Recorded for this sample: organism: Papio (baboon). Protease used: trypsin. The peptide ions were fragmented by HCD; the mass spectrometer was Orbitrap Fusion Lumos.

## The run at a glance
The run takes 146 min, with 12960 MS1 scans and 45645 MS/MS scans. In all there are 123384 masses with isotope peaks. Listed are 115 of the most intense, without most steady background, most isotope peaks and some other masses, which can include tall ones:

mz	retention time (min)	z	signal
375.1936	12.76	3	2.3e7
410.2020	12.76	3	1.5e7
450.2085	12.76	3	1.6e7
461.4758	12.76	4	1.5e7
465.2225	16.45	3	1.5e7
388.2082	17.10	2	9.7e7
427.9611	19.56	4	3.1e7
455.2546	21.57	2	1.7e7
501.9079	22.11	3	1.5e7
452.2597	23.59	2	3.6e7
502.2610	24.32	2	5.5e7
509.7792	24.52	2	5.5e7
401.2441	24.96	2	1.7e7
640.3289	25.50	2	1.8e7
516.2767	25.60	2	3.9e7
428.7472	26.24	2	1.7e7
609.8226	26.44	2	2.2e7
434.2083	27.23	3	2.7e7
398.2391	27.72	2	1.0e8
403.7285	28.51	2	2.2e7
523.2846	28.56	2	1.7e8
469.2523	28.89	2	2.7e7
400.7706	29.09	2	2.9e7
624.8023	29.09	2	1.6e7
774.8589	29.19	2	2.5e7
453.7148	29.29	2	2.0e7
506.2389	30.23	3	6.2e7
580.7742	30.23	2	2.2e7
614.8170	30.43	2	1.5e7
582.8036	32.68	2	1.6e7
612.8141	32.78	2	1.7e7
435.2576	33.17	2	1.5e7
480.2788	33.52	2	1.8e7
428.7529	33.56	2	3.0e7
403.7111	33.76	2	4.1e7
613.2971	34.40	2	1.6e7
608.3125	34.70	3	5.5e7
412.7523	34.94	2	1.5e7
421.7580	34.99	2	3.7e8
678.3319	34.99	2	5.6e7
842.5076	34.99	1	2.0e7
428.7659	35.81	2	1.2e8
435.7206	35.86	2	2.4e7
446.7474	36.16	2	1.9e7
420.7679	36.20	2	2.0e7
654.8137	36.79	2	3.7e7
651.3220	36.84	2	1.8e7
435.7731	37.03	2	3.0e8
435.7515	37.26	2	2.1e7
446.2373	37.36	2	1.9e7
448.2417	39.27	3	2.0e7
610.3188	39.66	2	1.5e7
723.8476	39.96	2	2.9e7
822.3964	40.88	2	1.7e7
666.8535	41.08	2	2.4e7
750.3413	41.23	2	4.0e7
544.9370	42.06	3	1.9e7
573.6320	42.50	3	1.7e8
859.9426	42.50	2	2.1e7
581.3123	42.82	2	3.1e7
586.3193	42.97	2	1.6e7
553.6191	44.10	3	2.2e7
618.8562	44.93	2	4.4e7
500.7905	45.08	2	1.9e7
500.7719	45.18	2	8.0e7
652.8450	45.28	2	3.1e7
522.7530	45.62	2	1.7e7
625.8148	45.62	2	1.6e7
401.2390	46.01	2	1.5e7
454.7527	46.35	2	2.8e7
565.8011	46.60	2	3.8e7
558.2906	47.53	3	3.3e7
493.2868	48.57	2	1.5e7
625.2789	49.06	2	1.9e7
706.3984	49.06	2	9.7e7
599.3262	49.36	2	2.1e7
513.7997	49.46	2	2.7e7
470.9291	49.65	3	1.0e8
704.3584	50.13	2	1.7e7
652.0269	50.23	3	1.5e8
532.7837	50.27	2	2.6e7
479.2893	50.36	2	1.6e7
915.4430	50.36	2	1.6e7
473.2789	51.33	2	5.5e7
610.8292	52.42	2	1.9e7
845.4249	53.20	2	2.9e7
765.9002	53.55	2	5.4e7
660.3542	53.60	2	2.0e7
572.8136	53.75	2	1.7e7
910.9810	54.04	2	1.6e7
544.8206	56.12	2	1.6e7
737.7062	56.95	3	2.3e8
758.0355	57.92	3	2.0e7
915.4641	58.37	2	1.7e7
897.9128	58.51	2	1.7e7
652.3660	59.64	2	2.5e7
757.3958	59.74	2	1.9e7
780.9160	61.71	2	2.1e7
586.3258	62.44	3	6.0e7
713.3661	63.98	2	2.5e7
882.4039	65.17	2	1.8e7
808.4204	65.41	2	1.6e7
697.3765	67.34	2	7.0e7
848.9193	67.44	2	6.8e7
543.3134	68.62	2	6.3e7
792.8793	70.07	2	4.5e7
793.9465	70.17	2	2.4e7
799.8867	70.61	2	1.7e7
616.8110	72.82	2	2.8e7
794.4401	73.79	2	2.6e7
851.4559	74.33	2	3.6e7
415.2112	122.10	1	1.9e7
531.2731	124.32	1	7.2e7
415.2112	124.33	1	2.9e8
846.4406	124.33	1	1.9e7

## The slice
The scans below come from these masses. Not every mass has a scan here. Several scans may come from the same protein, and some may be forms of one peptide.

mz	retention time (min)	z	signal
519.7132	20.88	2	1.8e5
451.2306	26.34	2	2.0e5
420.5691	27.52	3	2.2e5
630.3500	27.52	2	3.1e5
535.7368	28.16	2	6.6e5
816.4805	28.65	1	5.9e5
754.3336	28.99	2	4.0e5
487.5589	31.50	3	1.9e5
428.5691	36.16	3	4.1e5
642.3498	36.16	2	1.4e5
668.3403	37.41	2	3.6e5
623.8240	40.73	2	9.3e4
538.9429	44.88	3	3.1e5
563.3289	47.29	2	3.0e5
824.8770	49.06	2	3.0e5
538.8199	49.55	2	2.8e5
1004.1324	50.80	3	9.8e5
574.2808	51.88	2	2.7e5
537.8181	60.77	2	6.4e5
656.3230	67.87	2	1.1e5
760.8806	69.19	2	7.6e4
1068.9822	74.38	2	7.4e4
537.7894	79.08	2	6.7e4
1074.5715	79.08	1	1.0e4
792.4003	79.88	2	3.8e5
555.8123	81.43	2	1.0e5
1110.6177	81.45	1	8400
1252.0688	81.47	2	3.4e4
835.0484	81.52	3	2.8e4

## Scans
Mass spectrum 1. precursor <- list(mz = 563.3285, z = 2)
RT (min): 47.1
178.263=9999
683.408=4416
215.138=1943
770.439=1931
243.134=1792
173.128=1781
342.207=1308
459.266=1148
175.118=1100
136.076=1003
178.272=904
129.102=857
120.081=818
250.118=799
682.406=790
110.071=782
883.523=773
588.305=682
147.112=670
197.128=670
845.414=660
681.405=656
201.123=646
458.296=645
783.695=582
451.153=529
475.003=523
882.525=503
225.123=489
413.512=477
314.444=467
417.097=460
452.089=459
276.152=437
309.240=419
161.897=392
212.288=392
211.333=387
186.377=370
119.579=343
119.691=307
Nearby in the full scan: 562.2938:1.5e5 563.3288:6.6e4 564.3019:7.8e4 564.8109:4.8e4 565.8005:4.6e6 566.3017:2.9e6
Suggested sequence: ELLSPGAPLTK (99%)
Peak assignments:
ion	m/z
y1-H2O	129.102
y1	147.112
a2	215.138
b2-H2O	225.123
b2	243.134
y7 2+	342.207
y4	458.296
y7	683.408
y8	770.439
y9	883.523

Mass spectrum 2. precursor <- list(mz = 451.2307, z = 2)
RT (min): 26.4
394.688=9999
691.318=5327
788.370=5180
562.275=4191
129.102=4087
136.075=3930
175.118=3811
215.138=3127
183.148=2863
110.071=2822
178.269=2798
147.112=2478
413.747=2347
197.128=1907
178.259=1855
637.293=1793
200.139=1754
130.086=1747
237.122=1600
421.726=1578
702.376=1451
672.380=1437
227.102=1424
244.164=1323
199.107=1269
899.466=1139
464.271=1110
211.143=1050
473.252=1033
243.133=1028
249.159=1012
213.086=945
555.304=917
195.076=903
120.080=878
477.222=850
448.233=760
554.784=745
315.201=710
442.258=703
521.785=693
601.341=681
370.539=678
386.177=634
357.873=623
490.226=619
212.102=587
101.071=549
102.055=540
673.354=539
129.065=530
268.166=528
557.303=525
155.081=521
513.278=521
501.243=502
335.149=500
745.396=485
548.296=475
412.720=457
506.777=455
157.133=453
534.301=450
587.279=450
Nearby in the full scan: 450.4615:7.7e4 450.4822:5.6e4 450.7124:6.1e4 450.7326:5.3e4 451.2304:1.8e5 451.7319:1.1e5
Suggested sequence: IPENIC(+57.02)R (99%)
Peak assignments:
ion	m/z
imm E	102.055
y1	175.118
a2	183.148
b2	211.143
y2	335.149
y6-NH3 2+	386.177
y6 2+	394.688
y3	448.233
y4	562.275
y5	691.318
y6	788.370

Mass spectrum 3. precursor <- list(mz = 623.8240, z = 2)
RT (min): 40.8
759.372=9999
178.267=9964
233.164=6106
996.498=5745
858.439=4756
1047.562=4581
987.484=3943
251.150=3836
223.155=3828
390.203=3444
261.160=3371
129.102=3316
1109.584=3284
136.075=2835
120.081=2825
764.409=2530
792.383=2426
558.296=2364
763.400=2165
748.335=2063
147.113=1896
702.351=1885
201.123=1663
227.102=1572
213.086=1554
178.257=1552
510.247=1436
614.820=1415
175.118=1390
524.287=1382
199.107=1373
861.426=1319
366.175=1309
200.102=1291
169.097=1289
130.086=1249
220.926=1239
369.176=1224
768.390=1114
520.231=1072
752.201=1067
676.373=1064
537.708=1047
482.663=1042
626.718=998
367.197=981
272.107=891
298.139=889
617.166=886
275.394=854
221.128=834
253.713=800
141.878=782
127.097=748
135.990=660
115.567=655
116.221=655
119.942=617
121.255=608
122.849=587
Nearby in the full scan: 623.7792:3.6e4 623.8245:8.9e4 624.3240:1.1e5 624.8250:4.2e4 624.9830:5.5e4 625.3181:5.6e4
Suggested sequence: HLDLSNVTGYK (99%)
Peak assignments:
ion	m/z
y1-H2O	129.102
y1-NH3	130.086
imm Y	136.075
y1	147.113
a2	223.155
b2	251.150
b3	366.175
y3	367.197
b7 2+	390.203
precursor-H2O 2+	614.820
y7	768.390
y9	996.498
y10	1109.584

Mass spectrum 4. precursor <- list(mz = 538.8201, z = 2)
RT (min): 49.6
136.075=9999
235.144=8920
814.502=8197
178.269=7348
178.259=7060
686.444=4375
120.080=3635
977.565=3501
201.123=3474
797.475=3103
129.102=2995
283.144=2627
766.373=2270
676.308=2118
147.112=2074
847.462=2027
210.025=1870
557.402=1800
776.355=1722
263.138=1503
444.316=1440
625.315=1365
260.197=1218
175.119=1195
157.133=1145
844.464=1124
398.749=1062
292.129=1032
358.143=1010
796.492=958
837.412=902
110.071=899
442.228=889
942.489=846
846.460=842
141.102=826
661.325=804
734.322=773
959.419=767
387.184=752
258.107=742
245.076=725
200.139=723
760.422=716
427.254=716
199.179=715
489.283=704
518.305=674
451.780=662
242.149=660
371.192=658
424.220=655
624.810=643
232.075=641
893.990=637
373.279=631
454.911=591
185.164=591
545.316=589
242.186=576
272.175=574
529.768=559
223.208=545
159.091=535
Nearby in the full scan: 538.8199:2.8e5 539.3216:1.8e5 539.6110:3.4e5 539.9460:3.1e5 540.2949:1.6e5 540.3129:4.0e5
Suggested sequence: VYQEIAILK (99%)
Peak assignments:
ion	m/z
y1-H2O	129.102
imm Y	136.075
y1	147.112
a2	235.144
y2-H2O	242.186
internal QE	258.107
y2	260.197
b2	263.138
internal YQ	292.129
internal QEI	371.192
y3	373.279
y7-H2O 2+	398.749
internal EIAI	427.254
internal QEIA	442.228
y4	444.316
y8 2+	489.283
y5	557.402
y6	686.444
y7-H2O	796.492
y7-NH3	797.475
y7	814.502
y8	977.565

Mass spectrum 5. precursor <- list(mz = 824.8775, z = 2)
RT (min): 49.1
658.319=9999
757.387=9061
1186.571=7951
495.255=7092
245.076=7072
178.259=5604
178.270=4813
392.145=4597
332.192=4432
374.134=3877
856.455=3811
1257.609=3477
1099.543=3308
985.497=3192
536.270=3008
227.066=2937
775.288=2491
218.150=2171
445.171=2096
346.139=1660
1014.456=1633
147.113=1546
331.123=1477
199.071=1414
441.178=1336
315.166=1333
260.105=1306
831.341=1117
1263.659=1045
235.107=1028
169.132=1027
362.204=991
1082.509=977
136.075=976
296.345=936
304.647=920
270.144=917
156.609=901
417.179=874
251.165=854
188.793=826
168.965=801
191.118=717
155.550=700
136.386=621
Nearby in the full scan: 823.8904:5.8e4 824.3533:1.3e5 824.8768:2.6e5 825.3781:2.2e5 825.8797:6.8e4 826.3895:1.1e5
Suggested sequence: EDFASNEVVYYNAK (99%)
Peak assignments:
ion	m/z
imm Y	136.075
y1	147.113
y2	218.150
b2-H2O	227.066
b2	245.076
y3-NH3	315.166
internal SNE	331.123
y3	332.192
internal VVY	362.204
b3-H2O	374.134
b3	392.145
internal YYN	441.178
b4-H2O	445.171
y4	495.255
y5	658.319
y6	757.387
b7-H2O	775.288
y7	856.455
y8	985.497
y9-NH3	1082.509
y9	1099.543
y10	1186.571
y11	1257.609

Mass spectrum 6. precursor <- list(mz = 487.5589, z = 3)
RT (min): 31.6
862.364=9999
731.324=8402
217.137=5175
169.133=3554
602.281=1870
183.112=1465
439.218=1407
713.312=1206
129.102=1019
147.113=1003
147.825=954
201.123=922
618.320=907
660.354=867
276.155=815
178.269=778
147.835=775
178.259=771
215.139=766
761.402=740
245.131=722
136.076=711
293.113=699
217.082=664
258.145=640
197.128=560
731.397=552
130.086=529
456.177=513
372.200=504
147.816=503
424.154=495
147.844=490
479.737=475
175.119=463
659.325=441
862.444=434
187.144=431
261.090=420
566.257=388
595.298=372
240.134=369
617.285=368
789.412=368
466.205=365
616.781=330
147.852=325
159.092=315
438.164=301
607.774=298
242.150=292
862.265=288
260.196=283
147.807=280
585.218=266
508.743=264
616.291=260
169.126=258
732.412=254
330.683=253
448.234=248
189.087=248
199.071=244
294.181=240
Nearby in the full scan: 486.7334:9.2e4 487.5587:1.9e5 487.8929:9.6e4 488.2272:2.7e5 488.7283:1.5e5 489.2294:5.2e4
Suggested sequence: EVTDEDLNNHFK (90%)
Peak assignments:
ion	m/z
y1-H2O	129.102
y1-NH3	130.086
y1	147.113
a2	201.123
y2	294.181
y8 2+	508.743
y9 2+	566.257
y10-H2O 2+	607.774
y10 2+	616.781
y10 2+ isotope	617.285
y5	659.325
Further peaks fit a co-eluting peptide: IMEYYEK (2+), giving b2 245.131, y2 276.155, y3 439.218, y4 602.281, y5 731.324, y6 862.364

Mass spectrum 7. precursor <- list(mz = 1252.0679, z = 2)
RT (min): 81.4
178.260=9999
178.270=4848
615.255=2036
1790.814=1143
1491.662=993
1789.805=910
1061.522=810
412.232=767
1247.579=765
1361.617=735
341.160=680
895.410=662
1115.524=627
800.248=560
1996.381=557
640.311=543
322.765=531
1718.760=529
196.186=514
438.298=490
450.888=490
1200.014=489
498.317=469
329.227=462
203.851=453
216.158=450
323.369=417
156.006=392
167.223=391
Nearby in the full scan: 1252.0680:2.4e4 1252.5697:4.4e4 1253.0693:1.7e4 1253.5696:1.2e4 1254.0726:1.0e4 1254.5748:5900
Suggested sequence: (-17.03)-QYPWGVAEVENGEHC(+57.02)DFTILR (90%)
Peak assignments:
ion	m/z
b5	615.255
y15 2+	895.410
y8	1061.522
y10	1247.579
y11	1361.617
y14	1718.760
y15	1789.805
y15 isotope	1790.814

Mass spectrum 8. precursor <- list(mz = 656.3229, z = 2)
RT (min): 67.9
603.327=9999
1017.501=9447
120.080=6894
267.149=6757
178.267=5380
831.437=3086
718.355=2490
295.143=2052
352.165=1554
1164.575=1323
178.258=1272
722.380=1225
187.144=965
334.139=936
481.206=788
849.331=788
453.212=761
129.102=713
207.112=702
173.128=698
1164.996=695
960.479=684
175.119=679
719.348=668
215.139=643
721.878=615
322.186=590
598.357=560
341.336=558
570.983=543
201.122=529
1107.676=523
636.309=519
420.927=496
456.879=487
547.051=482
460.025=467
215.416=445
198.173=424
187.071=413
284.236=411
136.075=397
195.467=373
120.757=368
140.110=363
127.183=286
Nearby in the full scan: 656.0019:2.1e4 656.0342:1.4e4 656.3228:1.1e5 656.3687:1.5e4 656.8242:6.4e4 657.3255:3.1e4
Suggested sequence: FFGEIDPSLMR (99%)
Peak assignments:
ion	m/z
imm F	120.080
internal SL-CO	173.128
y1	175.119
internal GE	187.071
internal SL	201.122
a2	267.149
b2	295.143
internal FGE	334.139
b3	352.165
a4	453.212
b4	481.206
y5	603.327
y6	718.355
y7	831.437
y8	960.479
y9	1017.501
y10	1164.575

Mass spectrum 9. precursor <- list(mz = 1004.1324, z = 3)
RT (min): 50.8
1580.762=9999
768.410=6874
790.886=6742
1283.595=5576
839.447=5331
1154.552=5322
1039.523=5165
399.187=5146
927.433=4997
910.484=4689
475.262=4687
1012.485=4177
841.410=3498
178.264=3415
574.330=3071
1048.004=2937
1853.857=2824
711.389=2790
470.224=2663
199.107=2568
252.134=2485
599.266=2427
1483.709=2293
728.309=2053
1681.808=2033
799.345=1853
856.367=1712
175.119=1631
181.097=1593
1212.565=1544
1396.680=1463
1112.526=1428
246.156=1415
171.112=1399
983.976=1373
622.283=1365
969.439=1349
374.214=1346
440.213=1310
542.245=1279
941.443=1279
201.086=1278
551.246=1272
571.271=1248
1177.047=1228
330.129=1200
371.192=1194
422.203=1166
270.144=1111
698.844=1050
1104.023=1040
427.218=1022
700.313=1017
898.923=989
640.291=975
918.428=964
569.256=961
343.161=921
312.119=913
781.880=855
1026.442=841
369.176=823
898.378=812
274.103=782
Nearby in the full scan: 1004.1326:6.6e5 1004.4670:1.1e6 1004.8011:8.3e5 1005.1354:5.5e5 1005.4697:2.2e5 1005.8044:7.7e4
Suggested sequence: STPTAEAEEAGIGDTPSLEDEAAGHVTQAR (99%)
Peak assignments:
ion	m/z
internal GI	171.112
y1	175.119
internal TP-H2O	181.097
internal TP	199.107
internal AE	201.086
y2	246.156
internal PTA-H2O	252.134
internal PTA	270.144
internal GDT	274.103
internal EAE-H2O	312.119
internal EAE	330.129
internal GIGD	343.161
b4-H2O	369.176
internal TPTA	371.192
y3	374.214
internal PTAE	399.187
internal PSLE	427.218
b5-H2O	440.213
internal PTAEA	470.224
y4	475.262
internal PSLED	542.245
b6-H2O	569.256
y5	574.330
internal PTAEAE	599.266
b7-H2O	640.291
y13 2+	698.844
y6	711.389
y7	768.410
y15-H2O 2+	781.880
y15 2+	790.886
y8	839.447
y16 2+	841.410
b9-H2O	898.378
y17 2+	898.923
y9	910.484
y18-H2O 2+	918.428
y18 2+	927.433
y28 3+	941.443
y19 2+	983.976
y20 2+	1012.485
b11-H2O	1026.442
y10	1039.523
y21 2+	1048.004
y22 2+	1112.526
y11	1154.552
y23 2+	1177.047
y24 2+	1212.565
y12	1283.595
y13	1396.680
y14	1483.709
y15	1580.762
y16	1681.808
y18	1853.857

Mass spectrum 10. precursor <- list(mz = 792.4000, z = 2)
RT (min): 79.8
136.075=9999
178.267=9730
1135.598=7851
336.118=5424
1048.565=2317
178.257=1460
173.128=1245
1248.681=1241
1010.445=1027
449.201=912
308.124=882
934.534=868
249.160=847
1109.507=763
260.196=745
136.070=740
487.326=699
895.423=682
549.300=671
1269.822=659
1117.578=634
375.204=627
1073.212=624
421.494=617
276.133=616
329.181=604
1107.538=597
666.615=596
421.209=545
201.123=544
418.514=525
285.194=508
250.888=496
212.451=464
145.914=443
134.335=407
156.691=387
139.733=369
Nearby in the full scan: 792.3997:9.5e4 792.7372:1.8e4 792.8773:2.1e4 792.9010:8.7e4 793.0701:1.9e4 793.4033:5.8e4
Suggested sequence: DGYISN(+0.98)GELFQVLK (90%)
Peak assignments:
ion	m/z
imm Y	136.075
internal IS-CO	173.128
internal IS	201.123
y2	260.196
internal FQ	276.133
a3	308.124
b3	336.118
internal FQV	375.204
a4	421.209
b4	449.201
y4	487.326
y9	1048.565
y10-H2O	1117.578
y10	1135.598
y11	1248.681

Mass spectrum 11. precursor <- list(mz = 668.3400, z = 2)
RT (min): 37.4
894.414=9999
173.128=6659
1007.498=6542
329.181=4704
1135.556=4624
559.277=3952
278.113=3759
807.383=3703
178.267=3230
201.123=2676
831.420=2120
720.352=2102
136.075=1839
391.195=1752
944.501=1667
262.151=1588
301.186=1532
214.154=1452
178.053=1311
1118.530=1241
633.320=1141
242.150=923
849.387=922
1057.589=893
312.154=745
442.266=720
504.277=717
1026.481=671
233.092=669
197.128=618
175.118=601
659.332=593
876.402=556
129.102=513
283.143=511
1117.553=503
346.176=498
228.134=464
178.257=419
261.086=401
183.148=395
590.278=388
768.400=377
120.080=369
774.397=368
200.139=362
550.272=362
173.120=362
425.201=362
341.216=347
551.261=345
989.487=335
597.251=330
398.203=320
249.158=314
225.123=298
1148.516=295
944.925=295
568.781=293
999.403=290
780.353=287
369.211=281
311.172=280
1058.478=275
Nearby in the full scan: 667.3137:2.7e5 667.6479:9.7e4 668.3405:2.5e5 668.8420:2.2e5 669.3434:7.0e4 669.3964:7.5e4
Suggested sequence: TVQLSSSELESR (99%)
Peak assignments:
ion	m/z
a2	173.128
y1	175.118
internal VQ-CO	200.139
b2	201.123
internal QL-CO	214.154
internal VQ	228.134
internal QL	242.150
y2	262.151
a3	301.186
b3-H2O	311.172
b3-NH3	312.154
b3	329.181
internal VQL	341.216
y3	391.195
b4	442.266
y4	504.277
y10-H2O 2+	559.277
y5	633.320
precursor-H2O 2+	659.332
y6	720.352
y7	807.383
y8-H2O	876.402
y8	894.414
y9-H2O	989.487
y9	1007.498
y10-H2O	1117.553
y10-NH3	1118.530
y10	1135.556

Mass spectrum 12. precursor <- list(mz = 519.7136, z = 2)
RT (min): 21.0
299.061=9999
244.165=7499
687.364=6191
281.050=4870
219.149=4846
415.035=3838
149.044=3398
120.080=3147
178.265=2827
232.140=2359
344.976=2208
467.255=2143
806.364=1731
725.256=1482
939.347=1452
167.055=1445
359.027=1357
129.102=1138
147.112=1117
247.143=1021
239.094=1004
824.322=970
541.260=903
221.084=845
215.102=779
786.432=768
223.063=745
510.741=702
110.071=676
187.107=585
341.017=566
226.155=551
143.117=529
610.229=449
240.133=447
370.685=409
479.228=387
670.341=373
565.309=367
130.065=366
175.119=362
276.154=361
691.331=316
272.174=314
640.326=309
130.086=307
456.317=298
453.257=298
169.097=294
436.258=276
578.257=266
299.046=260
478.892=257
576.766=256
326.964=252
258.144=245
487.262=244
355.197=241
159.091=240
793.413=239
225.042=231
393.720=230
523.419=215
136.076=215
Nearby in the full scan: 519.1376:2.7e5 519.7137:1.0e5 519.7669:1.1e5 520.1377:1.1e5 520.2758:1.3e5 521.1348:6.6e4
Suggested sequence: VDVDC(+71.04)C(+57.02)EK (40%)
Peak assignments:
ion	m/z
y1-H2O	129.102
y1-NH3	130.086
y1	147.112
a2	187.107
b2	215.102
y2-H2O	258.144
y2	276.154
y4	610.229
y5	725.256
y6	824.322
y7	939.347

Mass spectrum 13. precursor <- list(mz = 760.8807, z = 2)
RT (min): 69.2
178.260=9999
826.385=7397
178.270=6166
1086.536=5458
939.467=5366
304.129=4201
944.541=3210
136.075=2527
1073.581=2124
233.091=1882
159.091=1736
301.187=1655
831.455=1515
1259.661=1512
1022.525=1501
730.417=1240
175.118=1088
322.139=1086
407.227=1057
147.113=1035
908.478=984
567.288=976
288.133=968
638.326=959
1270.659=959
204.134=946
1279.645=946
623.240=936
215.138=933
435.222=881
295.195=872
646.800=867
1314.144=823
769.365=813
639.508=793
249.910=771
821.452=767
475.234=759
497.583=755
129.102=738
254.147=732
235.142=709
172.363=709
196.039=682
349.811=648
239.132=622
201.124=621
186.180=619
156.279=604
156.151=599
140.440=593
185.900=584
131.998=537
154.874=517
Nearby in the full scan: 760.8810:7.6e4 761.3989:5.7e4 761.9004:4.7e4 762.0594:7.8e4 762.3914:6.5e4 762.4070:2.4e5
Suggested sequence: YSALFLGMAYGATR (99%)
Peak assignments:
ion	m/z
imm Y	136.075
y1	175.118
b2-H2O	233.091
b3-H2O	304.129
b3	322.139
a4	407.227
b4	435.222
y5	567.288
y6	638.326
y7	769.365
y8	826.385
y9	939.467
y10	1086.536
y12	1270.659

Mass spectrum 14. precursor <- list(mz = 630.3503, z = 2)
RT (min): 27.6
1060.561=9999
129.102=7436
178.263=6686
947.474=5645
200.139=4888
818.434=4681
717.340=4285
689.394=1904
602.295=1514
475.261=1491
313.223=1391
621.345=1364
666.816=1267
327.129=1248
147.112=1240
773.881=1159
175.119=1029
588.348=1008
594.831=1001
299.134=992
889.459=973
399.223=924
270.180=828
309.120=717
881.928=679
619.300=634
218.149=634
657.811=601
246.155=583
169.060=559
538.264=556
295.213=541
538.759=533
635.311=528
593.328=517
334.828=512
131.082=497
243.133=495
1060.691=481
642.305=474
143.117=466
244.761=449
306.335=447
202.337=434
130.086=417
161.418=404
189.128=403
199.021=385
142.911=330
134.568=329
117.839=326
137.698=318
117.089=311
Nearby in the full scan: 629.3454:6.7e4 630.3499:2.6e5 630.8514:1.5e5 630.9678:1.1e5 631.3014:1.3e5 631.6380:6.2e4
Suggested sequence: AKLEETITQAR (99%)
Peak assignments:
ion	m/z
y1	175.119
b2	200.139
internal LE	243.133
y2	246.155
b3-H2O	295.213
b3	313.223
y4	475.261
y5	588.348
y10 2+	594.831
precursor-H2O 2+	621.345
y6	689.394
y7	818.434
y8	947.474
y9	1060.561

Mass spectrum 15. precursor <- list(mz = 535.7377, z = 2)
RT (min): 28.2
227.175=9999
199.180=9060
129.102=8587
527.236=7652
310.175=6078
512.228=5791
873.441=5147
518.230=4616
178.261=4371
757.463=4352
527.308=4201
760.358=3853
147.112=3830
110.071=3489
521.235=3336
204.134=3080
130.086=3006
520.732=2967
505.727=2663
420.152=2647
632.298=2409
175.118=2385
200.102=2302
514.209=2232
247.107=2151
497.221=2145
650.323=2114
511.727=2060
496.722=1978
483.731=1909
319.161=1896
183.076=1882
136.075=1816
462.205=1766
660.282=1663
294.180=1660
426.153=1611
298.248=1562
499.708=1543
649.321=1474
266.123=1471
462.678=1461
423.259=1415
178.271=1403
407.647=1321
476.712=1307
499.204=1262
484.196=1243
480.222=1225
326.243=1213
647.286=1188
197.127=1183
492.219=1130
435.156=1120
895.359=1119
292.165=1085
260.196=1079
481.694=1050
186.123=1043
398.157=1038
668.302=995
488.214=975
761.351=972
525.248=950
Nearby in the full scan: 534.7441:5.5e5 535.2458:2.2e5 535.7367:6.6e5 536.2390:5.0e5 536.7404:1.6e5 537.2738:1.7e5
Suggested sequence: unidentified

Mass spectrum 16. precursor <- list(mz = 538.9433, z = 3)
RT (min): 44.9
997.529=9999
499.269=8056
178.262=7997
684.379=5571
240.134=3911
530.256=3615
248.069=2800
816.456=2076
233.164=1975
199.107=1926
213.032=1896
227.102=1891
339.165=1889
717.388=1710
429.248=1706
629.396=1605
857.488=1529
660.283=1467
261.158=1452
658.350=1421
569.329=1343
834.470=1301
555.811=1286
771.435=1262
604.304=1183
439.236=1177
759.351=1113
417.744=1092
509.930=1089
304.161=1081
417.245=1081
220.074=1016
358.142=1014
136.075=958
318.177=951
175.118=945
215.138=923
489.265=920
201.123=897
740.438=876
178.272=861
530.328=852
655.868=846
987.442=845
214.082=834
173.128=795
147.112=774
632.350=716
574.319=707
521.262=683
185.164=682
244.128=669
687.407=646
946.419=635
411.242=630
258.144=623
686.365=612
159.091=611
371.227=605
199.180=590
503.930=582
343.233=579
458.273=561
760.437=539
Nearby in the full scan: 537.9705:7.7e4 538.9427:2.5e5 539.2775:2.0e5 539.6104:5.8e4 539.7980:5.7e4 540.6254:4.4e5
Suggested sequence: SC(+57.02)GSLLPELKPEER (99%)
Peak assignments:
ion	m/z
y1	175.118
a2	220.074
internal GSL-H2O	240.134
b2	248.069
internal GSL	258.144
y2	304.161
internal ELK	371.227
y8 2+	499.269
y13 3+	509.930
y4	530.256
y9 2+	555.811
y11 2+	655.868
y5	658.350
y12 2+	684.379
y6	771.435
y8	997.529

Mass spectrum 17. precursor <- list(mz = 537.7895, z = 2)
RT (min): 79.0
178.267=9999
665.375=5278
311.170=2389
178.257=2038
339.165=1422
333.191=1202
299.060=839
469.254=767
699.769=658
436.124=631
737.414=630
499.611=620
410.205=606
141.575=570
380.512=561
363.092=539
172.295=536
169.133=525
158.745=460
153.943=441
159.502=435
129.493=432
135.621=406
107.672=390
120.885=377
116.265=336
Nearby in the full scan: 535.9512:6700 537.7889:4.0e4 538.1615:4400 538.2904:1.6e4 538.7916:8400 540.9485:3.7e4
Suggested sequence: (-17.03)-QNIAPVFFR (90%)
Peak assignments:
ion	m/z
a3	311.170
y5 2+	333.191
b3	339.165
b4	410.205
y3	469.254
y5	665.375

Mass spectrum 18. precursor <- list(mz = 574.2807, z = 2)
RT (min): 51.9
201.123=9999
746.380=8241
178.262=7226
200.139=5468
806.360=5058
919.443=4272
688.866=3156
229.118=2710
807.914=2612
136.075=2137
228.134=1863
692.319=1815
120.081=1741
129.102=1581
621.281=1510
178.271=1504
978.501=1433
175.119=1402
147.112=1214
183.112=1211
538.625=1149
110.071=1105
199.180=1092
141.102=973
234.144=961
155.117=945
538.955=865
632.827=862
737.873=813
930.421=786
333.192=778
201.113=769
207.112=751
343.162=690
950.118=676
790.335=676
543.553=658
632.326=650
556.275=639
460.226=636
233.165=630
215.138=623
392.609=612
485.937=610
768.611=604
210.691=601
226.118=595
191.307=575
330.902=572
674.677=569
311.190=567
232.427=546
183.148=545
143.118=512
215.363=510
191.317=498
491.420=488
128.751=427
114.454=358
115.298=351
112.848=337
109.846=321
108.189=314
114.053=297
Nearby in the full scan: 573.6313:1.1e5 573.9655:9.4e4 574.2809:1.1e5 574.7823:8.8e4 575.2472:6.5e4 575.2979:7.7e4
Suggested sequence: DILNAC(+57.02)QWK (99%)
Peak assignments:
ion	m/z
y1-H2O	129.102
y1	147.112
a2	201.123
b2	229.118
y2	333.192
y7 2+	460.226
y4	621.281
y5	692.319
y6	806.360
y7	919.443

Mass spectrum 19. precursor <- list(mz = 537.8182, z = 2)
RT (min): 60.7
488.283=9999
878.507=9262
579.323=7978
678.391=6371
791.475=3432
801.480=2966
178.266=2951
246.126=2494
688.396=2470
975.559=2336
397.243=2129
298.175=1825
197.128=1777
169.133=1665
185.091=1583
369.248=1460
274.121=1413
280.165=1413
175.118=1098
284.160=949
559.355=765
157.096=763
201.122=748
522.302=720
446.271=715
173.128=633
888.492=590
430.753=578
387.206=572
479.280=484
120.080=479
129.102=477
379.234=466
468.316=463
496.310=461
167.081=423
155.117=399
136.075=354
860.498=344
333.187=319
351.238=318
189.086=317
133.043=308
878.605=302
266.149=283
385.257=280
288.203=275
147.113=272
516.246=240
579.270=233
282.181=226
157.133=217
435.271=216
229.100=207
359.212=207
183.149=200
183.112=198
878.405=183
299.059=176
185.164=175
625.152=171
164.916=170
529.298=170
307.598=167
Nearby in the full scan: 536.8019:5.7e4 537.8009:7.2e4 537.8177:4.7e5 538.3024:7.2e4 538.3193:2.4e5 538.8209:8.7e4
Suggested sequence: VPSLVGSFIR (99%)
Peak assignments:
ion	m/z
imm F	120.080
internal VG-CO	129.102
internal VG	157.096
internal PS-H2O	167.081
a2	169.133
internal SL-CO	173.128
y1	175.118
internal SL-H2O	183.112
internal PS	185.091
b2	197.128
internal SL	201.122
b3-H2O	266.149
internal PSL-H2O	280.165
b3	284.160
y2	288.203
internal PSL	298.175
a4	369.248
b4-H2O	379.234
b4	397.243
y8-H2O 2+	430.753
y3	435.271
a5	468.316
y9-H2O 2+	479.280
y9 2+	488.283
b5	496.310
y4	522.302
y5	579.323
y6	678.391
y7	791.475
y8-H2O	860.498
y8	878.507
y9	975.559
Further peaks fit a co-eluting peptide: C(+57.02)LIEILASR (2+), giving b2 274.121, y3 333.187, b3 387.206, y4 446.271, b4 516.246, y5 559.355, y6 688.396, y7 801.480

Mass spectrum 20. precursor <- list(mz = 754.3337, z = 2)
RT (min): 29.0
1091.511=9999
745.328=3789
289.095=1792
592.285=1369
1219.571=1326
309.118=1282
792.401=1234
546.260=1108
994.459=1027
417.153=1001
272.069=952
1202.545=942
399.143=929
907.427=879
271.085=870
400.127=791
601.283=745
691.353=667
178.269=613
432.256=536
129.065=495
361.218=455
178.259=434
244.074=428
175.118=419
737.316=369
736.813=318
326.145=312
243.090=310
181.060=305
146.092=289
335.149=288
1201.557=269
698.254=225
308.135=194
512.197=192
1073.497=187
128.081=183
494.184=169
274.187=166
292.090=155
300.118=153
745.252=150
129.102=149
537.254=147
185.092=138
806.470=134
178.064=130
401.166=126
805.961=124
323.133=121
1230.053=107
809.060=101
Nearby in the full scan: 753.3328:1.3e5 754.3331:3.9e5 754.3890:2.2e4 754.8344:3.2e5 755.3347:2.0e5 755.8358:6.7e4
Suggested sequence: QC(+57.02)QPSDTVC(+57.02)ASVR (99%)
Peak assignments:
ion	m/z
y1	175.118
internal PS	185.092
b2-H2O	271.085
b2-NH3	272.069
y2	274.187
b2	289.095
internal PSD	300.118
y3	361.218
b3-H2O	399.143
b3-NH3	400.127
internal PSDT	401.166
b3	417.153
y4	432.256
y10-H2O 2+	537.254
y10 2+	546.260
y5	592.285
y11-H2O 2+	601.283
y6	691.353
b6-H2O	698.254
precursor-H2O 2+	745.328
y7	792.401
y8	907.427
y9	994.459
y10-H2O	1073.497
y10	1091.511
y11-H2O	1201.557
y11-NH3	1202.545
y11	1219.571

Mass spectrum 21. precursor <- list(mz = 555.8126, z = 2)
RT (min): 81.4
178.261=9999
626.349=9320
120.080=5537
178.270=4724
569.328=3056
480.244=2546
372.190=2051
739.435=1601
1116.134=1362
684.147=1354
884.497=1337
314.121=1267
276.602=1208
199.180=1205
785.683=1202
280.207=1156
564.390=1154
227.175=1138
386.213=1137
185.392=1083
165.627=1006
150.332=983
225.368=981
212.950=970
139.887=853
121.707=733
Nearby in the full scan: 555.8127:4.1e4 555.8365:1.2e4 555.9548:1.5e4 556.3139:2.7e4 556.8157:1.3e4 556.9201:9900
Suggested sequence: (-17.03)-QIFIGPPDIK (90%)
Peak assignments:
ion	m/z
imm F	120.080
b3	372.190
y5	569.328
y6	626.349
y7	739.435

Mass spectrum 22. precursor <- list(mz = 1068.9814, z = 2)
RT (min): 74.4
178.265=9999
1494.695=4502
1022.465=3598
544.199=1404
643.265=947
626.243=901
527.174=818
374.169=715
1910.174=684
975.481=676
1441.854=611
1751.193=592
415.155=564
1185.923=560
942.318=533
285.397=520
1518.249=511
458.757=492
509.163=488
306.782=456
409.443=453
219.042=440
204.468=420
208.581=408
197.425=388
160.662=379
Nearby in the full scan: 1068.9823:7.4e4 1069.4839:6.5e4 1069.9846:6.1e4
Suggested sequence: DGNQEVPFEVPELYEDEK (60%)
Peak assignments:
ion	m/z
internal PFE	374.169
b4	415.155
b5-NH3	527.174
b5	544.199
b6-NH3	626.243
b6	643.265
y8	1022.465
y12	1494.695

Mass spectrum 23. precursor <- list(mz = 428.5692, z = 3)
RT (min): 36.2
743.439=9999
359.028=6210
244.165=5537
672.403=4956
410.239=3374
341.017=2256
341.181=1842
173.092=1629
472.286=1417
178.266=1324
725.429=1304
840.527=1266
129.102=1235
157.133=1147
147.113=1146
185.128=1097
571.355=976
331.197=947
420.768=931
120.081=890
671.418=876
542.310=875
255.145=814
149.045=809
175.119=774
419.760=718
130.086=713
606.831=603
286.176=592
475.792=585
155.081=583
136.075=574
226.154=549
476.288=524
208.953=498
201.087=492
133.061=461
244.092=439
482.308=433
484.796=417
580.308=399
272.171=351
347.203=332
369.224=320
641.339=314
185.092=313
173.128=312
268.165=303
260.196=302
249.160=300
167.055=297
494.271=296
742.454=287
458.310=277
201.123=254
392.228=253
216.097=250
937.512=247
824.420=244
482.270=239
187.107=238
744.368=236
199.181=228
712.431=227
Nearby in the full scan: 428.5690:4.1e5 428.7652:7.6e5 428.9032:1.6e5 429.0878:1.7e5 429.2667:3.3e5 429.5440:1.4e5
Suggested sequence: AEDQPIRDVLK (90%)
Peak assignments:
ion	m/z
y1-H2O	129.102
y1-NH3	130.086
y1	147.113
a2	173.092
b2	201.087
y2	260.196
y7 2+	420.768
y8-H2O 2+	475.792
y8-NH3 2+	476.288
y8 2+	484.796
y9 2+	542.310
y10 2+	606.831
y7	840.527

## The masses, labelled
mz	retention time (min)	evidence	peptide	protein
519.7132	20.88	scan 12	VDVDC(+71.04)C(+57.02)EK (only a guess)	LY6H, if the peptide is right
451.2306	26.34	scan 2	IPENIC(+57.02)R	LRPPRC
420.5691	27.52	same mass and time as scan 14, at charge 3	AKLEETITQAR	CACNA2D1
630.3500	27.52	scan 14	AKLEETITQAR	CACNA2D1
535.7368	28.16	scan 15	unknown	-
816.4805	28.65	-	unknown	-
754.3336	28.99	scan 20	QC(+57.02)QPSDTVC(+57.02)ASVR	LY6H
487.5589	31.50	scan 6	EVTDEDLNNHFK	HIBCH
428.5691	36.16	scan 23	AEDQPIRDVLK	LRPPRC
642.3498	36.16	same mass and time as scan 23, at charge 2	AEDQPIRDVLK	LRPPRC
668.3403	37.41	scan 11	TVQLSSSELESR	LRPPRC
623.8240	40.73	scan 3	HLDLSNVTGYK	PACSIN2
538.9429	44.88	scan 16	SC(+57.02)GSLLPELKPEER	LRPPRC
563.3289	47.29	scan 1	ELLSPGAPLTK	HYCC2
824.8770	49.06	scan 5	EDFASNEVVYYNAK	CACNA2D1
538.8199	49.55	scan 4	VYQEIAILK	CAMKK2
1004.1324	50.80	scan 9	STPTAEAEEAGIGDTPSLEDEAAGHVTQAR	a variant or close relative of MAPT
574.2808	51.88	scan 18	DILNAC(+57.02)QWK	LRPPRC
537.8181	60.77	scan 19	VPSLVGSFIR	Glutathione S-transferase omega (A0A096P6I7)
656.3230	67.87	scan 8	FFGEIDPSLMR	CACNA2D1
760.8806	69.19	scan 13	YSALFLGMAYGATR	ATP5ME
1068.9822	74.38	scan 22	DGNQEVPFEVPELYEDEK (uncertain)	LRPPRC, if the peptide is right
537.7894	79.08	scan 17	(-17.03)-QNIAPVFFR	HIBCH
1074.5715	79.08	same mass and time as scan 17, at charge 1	(-17.03)-QNIAPVFFR	HIBCH
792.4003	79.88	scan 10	DGYISN(+0.98)GELFQVLK	PPP3R1
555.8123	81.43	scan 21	(-17.03)-QIFIGPPDIK	AFG3L2
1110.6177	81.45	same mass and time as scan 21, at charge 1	(-17.03)-QIFIGPPDIK	AFG3L2
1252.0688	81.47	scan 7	(-17.03)-QYPWGVAEVENGEHC(+57.02)DFTILR	SEPTIN7
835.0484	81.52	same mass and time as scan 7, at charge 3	(-17.03)-QYPWGVAEVENGEHC(+57.02)DFTILR	SEPTIN7

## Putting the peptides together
- Scans 2, 11, 16, 18 and 23: 5 peptides of Leucine-rich PPR motif-containing protein, mitochondrial (LRPPRC, A0A096N260, Papio anubis). These scans cover residues 193-206, 682-688, 720-731, 737-747 and 1105-1113 of its 1461 residues. Scan 22 may belong here too.
- Scans 5, 8 and 14: 3 peptides of Calcium voltage-gated channel auxiliary subunit alpha2delta 1 (CACNA2D1, A0A8I5NNI7, Papio anubis). These scans cover residues 115-128, 633-643 and 874-884 of its 1117 residues.
- Scans 6 and 17: 2 peptides of 3-hydroxyisobutyryl-CoA hydrolase (HIBCH, A0A8I5R046, Papio anubis). These scans cover residues 111-119 and 366-377 of its 386 residues.